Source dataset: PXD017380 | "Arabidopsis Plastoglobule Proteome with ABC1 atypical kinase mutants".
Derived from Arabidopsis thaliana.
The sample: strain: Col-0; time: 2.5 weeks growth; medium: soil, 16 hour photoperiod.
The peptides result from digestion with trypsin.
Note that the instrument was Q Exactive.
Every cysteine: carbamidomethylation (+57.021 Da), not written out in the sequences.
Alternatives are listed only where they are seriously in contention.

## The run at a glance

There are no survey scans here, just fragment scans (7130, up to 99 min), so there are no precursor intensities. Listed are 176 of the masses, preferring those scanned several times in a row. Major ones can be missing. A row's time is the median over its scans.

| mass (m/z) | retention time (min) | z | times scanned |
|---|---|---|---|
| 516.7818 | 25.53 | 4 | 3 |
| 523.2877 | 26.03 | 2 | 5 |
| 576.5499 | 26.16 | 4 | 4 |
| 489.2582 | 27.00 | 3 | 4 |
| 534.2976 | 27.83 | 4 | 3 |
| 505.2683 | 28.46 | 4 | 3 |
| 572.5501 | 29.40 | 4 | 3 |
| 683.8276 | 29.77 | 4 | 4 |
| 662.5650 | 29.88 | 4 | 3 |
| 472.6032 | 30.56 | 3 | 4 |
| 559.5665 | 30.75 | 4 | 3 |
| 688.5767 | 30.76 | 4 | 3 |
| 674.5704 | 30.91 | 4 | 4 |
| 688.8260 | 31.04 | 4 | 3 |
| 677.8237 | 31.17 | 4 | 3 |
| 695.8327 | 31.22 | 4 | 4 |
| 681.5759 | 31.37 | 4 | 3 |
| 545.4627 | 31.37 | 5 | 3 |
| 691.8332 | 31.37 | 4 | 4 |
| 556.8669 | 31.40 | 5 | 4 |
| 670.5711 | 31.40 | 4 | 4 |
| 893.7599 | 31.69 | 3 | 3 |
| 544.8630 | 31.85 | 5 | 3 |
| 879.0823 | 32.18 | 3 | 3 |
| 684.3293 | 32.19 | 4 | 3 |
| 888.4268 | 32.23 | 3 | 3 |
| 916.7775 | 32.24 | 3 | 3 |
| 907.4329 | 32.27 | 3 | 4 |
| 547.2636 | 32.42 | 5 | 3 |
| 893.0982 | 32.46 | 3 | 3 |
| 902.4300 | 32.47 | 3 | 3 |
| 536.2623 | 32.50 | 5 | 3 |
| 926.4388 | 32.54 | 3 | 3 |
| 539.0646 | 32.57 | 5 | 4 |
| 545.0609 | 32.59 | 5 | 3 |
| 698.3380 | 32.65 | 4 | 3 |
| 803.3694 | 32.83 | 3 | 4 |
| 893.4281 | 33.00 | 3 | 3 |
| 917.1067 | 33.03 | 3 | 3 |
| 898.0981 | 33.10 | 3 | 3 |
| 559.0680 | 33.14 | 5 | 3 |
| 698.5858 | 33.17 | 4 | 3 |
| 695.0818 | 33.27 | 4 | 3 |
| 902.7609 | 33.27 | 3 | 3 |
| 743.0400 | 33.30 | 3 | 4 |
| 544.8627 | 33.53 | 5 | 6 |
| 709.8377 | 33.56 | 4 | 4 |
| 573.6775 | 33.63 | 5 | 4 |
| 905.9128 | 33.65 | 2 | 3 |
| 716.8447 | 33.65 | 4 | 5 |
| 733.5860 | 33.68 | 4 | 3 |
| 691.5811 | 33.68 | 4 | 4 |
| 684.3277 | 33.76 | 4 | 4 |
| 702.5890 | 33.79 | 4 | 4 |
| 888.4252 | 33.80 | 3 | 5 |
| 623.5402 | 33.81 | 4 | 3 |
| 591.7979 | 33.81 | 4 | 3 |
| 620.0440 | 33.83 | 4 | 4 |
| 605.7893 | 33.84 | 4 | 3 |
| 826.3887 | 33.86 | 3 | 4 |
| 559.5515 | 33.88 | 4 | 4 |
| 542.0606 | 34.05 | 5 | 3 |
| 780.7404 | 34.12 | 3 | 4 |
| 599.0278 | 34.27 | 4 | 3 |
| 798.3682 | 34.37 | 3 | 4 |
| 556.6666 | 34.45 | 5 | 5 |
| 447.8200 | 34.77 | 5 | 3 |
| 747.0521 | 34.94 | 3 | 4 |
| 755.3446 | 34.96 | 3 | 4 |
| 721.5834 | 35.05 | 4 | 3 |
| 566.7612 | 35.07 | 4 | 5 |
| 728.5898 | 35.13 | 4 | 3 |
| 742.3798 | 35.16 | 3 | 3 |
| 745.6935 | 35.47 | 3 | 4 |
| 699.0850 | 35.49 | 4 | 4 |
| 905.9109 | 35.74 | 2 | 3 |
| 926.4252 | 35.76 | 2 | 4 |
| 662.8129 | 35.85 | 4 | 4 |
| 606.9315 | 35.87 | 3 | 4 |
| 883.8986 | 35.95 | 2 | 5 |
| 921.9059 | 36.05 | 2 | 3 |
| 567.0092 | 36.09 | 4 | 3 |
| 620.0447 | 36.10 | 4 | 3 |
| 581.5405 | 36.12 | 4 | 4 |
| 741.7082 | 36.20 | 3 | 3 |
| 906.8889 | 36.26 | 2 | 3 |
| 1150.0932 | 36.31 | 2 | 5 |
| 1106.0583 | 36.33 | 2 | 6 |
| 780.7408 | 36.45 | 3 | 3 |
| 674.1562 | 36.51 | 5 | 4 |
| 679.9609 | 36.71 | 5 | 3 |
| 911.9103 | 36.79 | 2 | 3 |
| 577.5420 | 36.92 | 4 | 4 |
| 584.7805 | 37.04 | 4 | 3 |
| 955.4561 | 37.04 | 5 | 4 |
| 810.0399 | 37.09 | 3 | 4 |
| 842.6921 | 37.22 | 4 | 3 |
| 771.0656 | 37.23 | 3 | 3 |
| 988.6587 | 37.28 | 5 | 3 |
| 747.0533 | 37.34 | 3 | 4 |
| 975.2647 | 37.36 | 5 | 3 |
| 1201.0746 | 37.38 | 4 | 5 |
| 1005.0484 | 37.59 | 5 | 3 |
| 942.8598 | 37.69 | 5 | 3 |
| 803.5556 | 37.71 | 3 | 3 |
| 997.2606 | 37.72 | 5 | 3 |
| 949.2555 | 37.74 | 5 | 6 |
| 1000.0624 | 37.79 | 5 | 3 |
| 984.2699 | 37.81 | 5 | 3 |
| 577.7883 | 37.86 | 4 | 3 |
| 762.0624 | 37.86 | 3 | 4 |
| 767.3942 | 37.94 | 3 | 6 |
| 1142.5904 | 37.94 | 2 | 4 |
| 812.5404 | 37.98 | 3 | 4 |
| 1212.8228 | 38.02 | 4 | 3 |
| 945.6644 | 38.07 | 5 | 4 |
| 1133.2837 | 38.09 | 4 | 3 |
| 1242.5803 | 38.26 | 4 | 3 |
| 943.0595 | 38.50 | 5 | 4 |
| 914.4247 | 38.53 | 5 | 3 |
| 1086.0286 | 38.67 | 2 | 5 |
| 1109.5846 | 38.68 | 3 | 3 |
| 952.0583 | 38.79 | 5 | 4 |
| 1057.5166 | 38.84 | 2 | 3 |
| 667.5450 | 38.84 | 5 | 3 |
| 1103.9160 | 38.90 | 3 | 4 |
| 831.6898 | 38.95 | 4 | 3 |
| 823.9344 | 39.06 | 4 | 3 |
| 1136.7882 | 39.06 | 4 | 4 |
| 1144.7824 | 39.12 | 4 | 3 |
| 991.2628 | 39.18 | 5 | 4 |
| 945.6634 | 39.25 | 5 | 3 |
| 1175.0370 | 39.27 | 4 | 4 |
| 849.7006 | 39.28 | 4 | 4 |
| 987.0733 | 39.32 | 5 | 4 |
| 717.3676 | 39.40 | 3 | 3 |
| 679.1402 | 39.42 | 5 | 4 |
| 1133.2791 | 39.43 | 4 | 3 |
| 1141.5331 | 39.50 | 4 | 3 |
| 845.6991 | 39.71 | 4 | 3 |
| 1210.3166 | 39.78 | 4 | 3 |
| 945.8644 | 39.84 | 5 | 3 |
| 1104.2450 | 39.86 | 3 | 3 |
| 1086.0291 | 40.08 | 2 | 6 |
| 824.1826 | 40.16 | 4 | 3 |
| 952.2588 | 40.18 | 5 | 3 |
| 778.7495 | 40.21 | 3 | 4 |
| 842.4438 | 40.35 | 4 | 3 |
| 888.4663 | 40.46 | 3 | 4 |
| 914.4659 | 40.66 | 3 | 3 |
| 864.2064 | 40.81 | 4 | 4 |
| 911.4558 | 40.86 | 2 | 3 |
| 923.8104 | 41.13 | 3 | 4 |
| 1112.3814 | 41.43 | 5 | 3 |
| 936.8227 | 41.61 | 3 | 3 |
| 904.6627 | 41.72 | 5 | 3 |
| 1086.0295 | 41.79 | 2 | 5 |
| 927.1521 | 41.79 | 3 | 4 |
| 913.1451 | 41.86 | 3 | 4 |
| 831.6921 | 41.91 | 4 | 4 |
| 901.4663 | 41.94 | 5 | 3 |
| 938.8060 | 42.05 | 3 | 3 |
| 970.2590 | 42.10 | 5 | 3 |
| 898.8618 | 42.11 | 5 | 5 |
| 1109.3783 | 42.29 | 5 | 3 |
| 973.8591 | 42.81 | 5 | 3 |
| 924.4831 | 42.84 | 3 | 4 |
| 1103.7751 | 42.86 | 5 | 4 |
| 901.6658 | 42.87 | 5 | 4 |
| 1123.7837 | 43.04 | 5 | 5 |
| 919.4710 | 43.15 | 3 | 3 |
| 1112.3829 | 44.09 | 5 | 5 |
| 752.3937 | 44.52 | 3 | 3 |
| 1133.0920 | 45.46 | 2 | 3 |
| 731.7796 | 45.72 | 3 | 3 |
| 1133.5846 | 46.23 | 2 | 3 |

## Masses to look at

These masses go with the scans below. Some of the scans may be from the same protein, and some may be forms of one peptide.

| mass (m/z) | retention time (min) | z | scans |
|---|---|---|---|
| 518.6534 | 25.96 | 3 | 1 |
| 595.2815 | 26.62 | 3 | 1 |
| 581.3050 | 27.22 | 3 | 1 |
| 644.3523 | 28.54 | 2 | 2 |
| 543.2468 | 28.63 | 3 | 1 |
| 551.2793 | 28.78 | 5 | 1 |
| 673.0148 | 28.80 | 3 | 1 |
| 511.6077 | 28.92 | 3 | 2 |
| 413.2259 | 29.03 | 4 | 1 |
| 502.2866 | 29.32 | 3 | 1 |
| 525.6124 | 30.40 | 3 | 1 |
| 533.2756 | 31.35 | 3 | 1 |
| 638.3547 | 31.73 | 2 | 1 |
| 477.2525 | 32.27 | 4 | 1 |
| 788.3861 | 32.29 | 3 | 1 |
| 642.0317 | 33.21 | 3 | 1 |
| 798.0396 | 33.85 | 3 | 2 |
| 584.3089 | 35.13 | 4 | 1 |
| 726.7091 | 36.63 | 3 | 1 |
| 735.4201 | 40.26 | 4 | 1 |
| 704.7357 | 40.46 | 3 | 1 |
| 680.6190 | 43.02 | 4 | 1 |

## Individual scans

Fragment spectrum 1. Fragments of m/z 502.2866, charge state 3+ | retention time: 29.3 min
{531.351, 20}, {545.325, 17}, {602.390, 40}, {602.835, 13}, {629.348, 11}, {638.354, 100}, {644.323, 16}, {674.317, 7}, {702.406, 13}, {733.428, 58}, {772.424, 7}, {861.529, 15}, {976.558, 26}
Plausible peptides:
#1 TKADIDKMATGLIK, probability 99%
Explained peaks: 531.35 (y5), 602.39 (y6), 733.43 (y7), 861.53 (y8), 976.56 (y9), 545.33 (y10^2), 602.84 (y11^2), 638.35 (y12^2), 702.41 (y13^2), 644.32 (b6), 772.42 (b7), 629.35 (y12-18^2)

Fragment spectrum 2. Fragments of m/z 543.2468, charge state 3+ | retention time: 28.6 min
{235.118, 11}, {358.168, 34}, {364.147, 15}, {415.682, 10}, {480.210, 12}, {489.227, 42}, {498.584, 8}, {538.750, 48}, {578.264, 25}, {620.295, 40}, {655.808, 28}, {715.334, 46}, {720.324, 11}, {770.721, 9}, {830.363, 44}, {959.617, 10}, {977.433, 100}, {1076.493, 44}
Plausible peptides:
#1 STEAYVFDHSNMAR, probability 99%
Explained peaks: 578.26 (y5), 715.33 (y6), 358.17 (y6^2), 830.36 (y7), 415.68 (y7^2), 977.43 (y8), 1076.49 (y9), 538.75 (y9^2), 620.30 (y10^2), 655.81 (y11^2), 720.32 (y12^2), 480.21 (y8-18^2)

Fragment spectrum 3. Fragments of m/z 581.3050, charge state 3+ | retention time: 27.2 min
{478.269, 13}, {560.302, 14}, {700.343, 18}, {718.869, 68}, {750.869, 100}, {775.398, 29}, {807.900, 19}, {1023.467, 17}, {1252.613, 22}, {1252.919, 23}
Plausible peptides:
#1 KITFYQDRPDIM(ox)AK, probability 90%
Explained peaks: 478.27 (y4), 1252.61 (y10), 700.34 (y11^2), 750.87 (y12^2)

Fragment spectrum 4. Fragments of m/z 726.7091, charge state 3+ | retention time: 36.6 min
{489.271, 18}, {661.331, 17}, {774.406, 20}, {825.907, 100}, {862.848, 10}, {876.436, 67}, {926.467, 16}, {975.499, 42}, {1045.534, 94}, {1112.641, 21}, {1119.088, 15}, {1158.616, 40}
Plausible peptides:
#1 VEVVTPEEHLGDVIGDLNSR, probability 90%
Explained peaks: 489.27 (y4), 661.33 (y6), 774.41 (y7), 1045.53 (y10), 1158.62 (y11), 825.91 (y15^2), 876.44 (y16^2), 975.50 (y18^2)

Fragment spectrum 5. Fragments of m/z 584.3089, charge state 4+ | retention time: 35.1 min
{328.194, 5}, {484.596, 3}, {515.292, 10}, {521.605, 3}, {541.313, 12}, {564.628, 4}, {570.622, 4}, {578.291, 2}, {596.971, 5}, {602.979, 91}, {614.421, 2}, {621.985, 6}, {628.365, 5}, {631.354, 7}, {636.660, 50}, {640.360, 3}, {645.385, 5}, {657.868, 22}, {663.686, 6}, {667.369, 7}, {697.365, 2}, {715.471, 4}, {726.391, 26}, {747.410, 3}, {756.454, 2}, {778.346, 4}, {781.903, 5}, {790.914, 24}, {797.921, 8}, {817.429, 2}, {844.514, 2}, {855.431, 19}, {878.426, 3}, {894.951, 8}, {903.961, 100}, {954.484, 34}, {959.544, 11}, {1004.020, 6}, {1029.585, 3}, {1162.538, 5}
Against scan 4, this peptide measures about 156.10 Da heavier. Moved by the same mass, divided by the ion's charge: scan 4's y4 to 645.39 (y5 here), y6 to 817.43 (y7 here), y15^2 to 903.96 (y16^2 here), y16^2 to 954.48 (y17^2 here).
Plausible peptides:
#1 VEVVTPEEHLGDVIGDLNSRR, probability 99%
Explained peaks: 645.39 (y5), 817.43 (y7), 1029.59 (y9), 515.29 (y9^2), 657.87 (y12^2), 726.39 (y13^2), 484.60 (y13^3), 790.91 (y14^2), 855.43 (y15^2), 570.62 (y15^3), 903.96 (y16^2), 602.98 (y16^3), 954.48 (y17^2), 636.66 (y17^3), 1004.02 (y18^2), 781.90 (y14-18^2), 894.95 (y16-18^2)

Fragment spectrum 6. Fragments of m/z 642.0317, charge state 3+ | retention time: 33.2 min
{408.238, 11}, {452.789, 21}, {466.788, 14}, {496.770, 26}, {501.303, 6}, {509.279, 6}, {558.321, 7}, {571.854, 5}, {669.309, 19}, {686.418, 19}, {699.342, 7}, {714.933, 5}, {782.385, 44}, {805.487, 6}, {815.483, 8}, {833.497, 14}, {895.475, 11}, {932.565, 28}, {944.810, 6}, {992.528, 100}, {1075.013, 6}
Plausible peptides:
#1 KGTITGKFVPILCGSAFK, probability 99%
Explained peaks: 509.28 (y5), 669.31 (y6), 782.39 (y7), 895.48 (y8), 992.53 (y9), 496.77 (y9^2), 501.30 (b5), 558.32 (b6), 686.42 (b7), 833.50 (b8), 932.57 (b9), 466.79 (b9^2), 571.85 (b11^2), 815.48 (b8-18), 408.24 (b8-18^2)

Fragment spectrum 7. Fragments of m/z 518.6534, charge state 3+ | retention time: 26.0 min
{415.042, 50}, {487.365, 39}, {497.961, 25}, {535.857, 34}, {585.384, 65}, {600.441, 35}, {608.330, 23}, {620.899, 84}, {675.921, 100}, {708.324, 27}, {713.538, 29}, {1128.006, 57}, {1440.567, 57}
Plausible peptides:
#1 ANQAVNDKLLVLKK, probability 90%
Explained peaks: 487.37 (y4), 600.44 (y5), 713.54 (y6), 535.86 (y9^2), 585.38 (y10^2), 620.90 (y11^2), 675.92 (y12-18^2)

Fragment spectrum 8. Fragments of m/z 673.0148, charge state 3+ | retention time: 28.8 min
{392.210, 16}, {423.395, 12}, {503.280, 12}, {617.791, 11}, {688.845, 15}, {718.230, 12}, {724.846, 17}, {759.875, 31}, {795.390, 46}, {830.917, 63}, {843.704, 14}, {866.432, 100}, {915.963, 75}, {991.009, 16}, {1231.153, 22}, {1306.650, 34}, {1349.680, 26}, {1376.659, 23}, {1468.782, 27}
Plausible peptides:
#1 SVVAAAAAAAADKEDGGAVSSAK, probability 90%
Explained peaks: 392.21 (y4), 617.79 (y13^2), 1376.66 (y15), 688.85 (y15^2), 759.88 (y17^2), 795.39 (y18^2), 830.92 (y19^2), 866.43 (y20^2), 915.96 (y21^2)

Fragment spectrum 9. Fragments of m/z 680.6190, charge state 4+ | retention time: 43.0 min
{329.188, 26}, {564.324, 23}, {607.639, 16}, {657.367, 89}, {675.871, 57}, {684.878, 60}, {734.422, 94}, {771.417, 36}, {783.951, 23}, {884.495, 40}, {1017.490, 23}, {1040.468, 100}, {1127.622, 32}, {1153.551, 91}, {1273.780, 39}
Plausible peptides:
#1 DGSGYKFLGDIVVQLDKLNPQVASR, probability 90%
Explained peaks: 657.37 (y6), 329.19 (y6^2), 771.42 (y7), 884.50 (y8), 1127.62 (y10), 684.88 (y12^2), 734.42 (y13^2), 783.95 (y14^2), 1040.47 (b10), 1153.55 (b11), 675.87 (y12-18^2)

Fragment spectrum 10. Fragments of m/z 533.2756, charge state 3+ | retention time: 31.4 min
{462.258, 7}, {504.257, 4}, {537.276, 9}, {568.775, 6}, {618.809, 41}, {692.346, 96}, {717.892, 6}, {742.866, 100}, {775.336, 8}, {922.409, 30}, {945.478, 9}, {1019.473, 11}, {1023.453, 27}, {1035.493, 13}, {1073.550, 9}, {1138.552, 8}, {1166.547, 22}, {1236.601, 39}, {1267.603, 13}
Plausible peptides:
#1 ITFYQDRPDIMAK, probability 99%
Explained peaks: 945.48 (y8), 1073.55 (y9), 537.28 (y9^2), 1236.60 (y10), 618.81 (y10^2), 692.35 (y11^2), 742.87 (y12^2), 568.78 (b9^2)

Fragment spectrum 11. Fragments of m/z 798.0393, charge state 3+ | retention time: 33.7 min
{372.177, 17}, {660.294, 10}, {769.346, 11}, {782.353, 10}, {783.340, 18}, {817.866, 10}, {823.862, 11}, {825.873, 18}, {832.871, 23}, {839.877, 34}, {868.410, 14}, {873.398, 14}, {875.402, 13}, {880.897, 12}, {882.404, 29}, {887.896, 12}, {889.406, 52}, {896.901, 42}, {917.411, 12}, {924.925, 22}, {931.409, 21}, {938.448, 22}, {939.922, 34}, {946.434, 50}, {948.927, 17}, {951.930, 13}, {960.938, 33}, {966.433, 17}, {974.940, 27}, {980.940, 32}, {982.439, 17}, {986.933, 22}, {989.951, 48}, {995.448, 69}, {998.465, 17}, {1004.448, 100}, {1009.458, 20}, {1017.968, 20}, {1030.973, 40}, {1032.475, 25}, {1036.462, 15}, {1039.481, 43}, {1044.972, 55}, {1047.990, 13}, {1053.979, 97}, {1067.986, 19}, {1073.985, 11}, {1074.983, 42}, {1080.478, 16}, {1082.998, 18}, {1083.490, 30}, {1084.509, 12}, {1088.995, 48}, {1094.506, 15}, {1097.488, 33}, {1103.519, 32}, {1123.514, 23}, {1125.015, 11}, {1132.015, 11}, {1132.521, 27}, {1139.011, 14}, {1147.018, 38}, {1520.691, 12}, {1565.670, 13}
Plausible peptides: unassigned

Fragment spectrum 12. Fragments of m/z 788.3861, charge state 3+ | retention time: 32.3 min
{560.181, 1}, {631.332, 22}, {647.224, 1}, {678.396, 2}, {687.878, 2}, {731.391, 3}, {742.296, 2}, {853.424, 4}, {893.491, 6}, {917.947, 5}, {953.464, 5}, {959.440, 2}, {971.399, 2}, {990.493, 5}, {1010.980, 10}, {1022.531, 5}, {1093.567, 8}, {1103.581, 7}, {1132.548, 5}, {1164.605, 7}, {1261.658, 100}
Plausible peptides:
#1 VGSVDAEEDSIPAAESQFEVRK, probability 99%
Explained peaks: 678.40 (y5), 893.49 (y7), 1022.53 (y8), 1093.57 (y9), 1164.61 (y10), 1261.66 (y11), 631.33 (y11^2), 687.88 (y12^2), 731.39 (y13^2), 853.42 (y15^2), 917.95 (y16^2), 953.46 (y17^2), 1010.98 (y18^2), 1132.55 (y21^2), 971.40 (b10-18)

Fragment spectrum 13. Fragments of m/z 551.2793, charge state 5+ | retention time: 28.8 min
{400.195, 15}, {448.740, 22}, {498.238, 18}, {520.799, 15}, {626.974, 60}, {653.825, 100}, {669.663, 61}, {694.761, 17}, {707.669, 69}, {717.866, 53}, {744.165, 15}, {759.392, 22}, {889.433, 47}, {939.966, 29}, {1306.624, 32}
Plausible peptides:
#1 IKGWFGGGATDEVKPESPHSVEEAPK, probability 90%
Explained peaks: 759.39 (y7), 1306.62 (y12), 653.83 (y12^2), 717.87 (y13^2), 889.43 (y16^2), 939.97 (y17^2), 626.97 (y17^3), 669.66 (y19^3), 707.67 (y21^3)

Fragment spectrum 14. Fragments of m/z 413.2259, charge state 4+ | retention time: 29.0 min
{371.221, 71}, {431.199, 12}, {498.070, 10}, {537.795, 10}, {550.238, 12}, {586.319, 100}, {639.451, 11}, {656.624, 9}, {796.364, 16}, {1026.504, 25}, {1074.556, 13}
Plausible peptides:
#1 LLDHPAFDLRNPNK, probability 60%
#2 something else, probability 40%
Explained peaks: 371.22 (y6^2), 1074.56 (y9), 537.80 (y9^2), 586.32 (y10^2)

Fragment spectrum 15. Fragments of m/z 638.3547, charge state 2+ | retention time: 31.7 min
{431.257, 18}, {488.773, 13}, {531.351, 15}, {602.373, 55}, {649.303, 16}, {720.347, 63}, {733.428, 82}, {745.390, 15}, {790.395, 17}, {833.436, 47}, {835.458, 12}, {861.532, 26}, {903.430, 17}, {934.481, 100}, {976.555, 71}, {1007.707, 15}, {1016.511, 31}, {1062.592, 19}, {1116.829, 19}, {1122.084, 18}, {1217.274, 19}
Against scan 1, this peptide measures about 229.14 Da lighter. Shared peaks include scan 1's y5, y7, y8 and y9.
Plausible peptides:
#1 ADIDKMATGLIK, probability 99%
Explained peaks: 531.35 (y5), 733.43 (y7), 861.53 (y8), 431.26 (y8^2), 976.56 (y9), 488.77 (y9^2), 903.43 (b9), 1016.51 (b10)

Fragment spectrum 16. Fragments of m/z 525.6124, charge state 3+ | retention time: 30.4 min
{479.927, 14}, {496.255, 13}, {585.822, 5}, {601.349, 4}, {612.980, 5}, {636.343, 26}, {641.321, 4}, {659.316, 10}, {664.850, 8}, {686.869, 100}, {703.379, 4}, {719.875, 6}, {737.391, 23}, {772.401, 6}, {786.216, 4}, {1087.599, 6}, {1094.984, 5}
Plausible peptides:
#1 TTTTERILYYTGR, probability 99%
Explained peaks: 496.26 (y4), 659.32 (y5), 772.40 (y6), 585.82 (y9^2), 636.34 (y10^2), 686.87 (y11^2), 737.39 (y12^2)

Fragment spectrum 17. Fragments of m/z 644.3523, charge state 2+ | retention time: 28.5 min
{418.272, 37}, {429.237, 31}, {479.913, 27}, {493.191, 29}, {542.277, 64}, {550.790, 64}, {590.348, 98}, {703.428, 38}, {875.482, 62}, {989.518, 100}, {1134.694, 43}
Plausible peptides:
#1 GLQNGDIATSAIK, probability 90%
Explained peaks: 418.27 (y4), 590.35 (y6), 703.43 (y7), 875.48 (y9), 989.52 (y10), 429.24 (y9-18^2), 550.79 (y11-17^2)

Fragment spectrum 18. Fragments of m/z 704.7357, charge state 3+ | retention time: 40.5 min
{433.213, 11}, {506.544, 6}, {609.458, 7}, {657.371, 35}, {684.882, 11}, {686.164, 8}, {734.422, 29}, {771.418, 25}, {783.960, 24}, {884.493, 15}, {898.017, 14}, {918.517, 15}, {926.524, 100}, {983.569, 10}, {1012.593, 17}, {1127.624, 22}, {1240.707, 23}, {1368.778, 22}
Compared with scan 9, the neutral mass is about 607.26 Da lighter. Recurring here: that scan's y6, y7, y8, y10, y12^2, y13^2 and y14^2. Shifted by that mass: that scan's b10 to 433.21 (b4 here).
Plausible peptides:
#1 FLGDIVVQLDKLNPQVASR, probability 99%
Explained peaks: 657.37 (y6), 771.42 (y7), 884.49 (y8), 1012.59 (y9), 1127.62 (y10), 1240.71 (y11), 1368.78 (y12), 684.88 (y12^2), 734.42 (y13^2), 783.96 (y14^2), 898.02 (y16^2), 926.52 (y17^2), 433.21 (b4)

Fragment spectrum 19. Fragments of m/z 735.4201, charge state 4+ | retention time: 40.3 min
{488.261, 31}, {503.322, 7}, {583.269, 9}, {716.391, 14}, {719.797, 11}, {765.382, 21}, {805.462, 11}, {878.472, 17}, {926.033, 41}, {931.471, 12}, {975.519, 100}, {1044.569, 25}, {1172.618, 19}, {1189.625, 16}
Plausible peptides:
#1 TRDMIVTNLGAKPLVLQIPIGAEDVFK, probability 90%
Explained peaks: 765.38 (y7), 878.47 (y8), 975.52 (y9), 488.26 (y9^2), 931.47 (b8), 1044.57 (b9), 1172.62 (b11), 805.46 (b15^2), 926.03 (b17^2)

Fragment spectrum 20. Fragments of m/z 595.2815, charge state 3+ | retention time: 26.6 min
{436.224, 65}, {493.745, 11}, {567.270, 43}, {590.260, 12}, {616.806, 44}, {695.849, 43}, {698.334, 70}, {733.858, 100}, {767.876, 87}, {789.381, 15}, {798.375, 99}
Against scan 2, this peptide measures about 156.10 Da heavier. Shifted by that mass, divided by the ion's charge: scan 2's y6^2 to 436.22 (y7^2 here), y9^2 to 616.81 (y10^2 here), y10^2 to 698.33 (y11^2 here), y11^2 to 733.86 (y12^2 here).
Plausible peptides:
#1 STEAYVFDHSNMARR, probability 90%
Explained peaks: 436.22 (y7^2), 567.27 (y9^2), 616.81 (y10^2), 698.33 (y11^2), 733.86 (y12^2), 798.38 (b7), 789.38 (y13-18^2)

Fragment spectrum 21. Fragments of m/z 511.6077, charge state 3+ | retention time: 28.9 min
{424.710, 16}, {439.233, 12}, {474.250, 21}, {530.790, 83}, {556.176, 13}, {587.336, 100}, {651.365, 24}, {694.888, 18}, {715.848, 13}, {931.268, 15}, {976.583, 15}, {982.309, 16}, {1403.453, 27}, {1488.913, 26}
Plausible peptides:
#1 SGSQLLVLSDRSDR, probability 90%
Explained peaks: 424.71 (y7^2), 474.25 (y8^2), 530.79 (y9^2), 587.34 (y10^2), 651.37 (y11^2), 694.89 (y12^2)

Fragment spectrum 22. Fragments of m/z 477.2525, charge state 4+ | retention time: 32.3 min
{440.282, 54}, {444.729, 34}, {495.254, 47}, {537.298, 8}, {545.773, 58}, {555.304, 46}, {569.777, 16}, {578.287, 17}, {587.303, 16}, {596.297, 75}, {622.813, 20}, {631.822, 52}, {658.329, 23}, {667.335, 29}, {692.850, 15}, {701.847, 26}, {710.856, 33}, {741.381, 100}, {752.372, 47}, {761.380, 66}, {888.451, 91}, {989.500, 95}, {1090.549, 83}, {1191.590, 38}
Plausible peptides:
#1 GITITSAATTTFWDKHR, probability 99%
Explained peaks: 440.28 (y3), 555.30 (y4), 741.38 (y5), 888.45 (y6), 444.73 (y6^2), 989.50 (y7), 495.25 (y7^2), 1090.55 (y8), 545.77 (y8^2), 1191.59 (y9), 596.30 (y9^2), 631.82 (y10^2), 667.34 (y11^2), 710.86 (y12^2), 761.38 (y13^2), 537.30 (y4-18), 587.30 (y9-18^2), 622.81 (y10-18^2), 658.33 (y11-18^2), 701.85 (y12-18^2), 752.37 (y13-18^2)

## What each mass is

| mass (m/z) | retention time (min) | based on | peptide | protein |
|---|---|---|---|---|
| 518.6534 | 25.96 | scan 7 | ANQAVNDKLLVLKK | GWD1 |
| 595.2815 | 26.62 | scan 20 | STEAYVFDHSNMARR | MPA1 |
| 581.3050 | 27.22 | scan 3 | KITFYQDRPDIM(ox)AK | MPA1 |
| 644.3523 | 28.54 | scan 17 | GLQNGDIATSAIK | GLU1 |
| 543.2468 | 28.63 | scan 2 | STEAYVFDHSNMAR | MPA1 |
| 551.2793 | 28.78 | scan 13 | IKGWFGGGATDEVKPESPHSVEEAPK | RD29A |
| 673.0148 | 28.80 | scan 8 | SVVAAAAAAAADKEDGGAVSSAK | TOC159 |
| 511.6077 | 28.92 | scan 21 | SGSQLLVLSDRSDR | GLU1 |
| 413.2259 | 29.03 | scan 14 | LLDHPAFDLRNPNK (uncertain) | MPA1, if the peptide is right |
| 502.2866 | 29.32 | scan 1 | TKADIDKMATGLIK | CPEFG |
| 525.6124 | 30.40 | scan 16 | TTTTERILYYTGR | CPEFG |
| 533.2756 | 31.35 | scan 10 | ITFYQDRPDIMAK | MPA1 |
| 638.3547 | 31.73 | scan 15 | ADIDKMATGLIK | CPEFG |
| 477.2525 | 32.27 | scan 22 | GITITSAATTTFWDKHR | CPEFG |
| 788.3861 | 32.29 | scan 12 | VGSVDAEEDSIPAAESQFEVRK | TOC159 |
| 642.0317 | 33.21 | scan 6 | KGTITGKFVPILCGSAFK | CPEFG |
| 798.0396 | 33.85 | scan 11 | unknown | - |
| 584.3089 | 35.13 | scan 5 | VEVVTPEEHLGDVIGDLNSRR | CPEFG |
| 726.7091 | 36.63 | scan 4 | VEVVTPEEHLGDVIGDLNSR | CPEFG |
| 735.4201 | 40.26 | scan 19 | TRDMIVTNLGAKPLVLQIPIGAEDVFK | CPEFG |
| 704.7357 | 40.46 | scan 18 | FLGDIVVQLDKLNPQVASR | MPA1 |
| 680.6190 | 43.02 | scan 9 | DGSGYKFLGDIVVQLDKLNPQVASR | MPA1 |

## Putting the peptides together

- Scans 1, 4, 5, 6, 15, 16, 19 and 22: 8 peptides of Elongation factor G, chloroplastic (CPEFG, Q9SI75). These scans cover residues 110-122, 146-162, 233-259, 333-350, 503-516 and 694-714 of its 783 residues.
- Scans 2, 3, 9, 10, 18 and 20: 6 peptides of Puromycin-sensitive aminopeptidase (MPA1, Q8H0S9). These scans cover residues 131-144, 677-691 and 813-837 of its 883 residues. Scan 14 may belong here too.
- Scans 8 and 12: 2 peptides of Translocase of chloroplast 159, chloroplastic (TOC159, O81283). These scans cover residues 27-49 and 562-583 of its 1503 residues.
- Scans 17 and 21: 2 peptides of Ferredoxin-dependent glutamate synthase 1, chloroplastic/mitochondrial (GLU1, Q9ZNZ7). These scans cover residues 705-718 and 1031-1043 of its 1622 residues.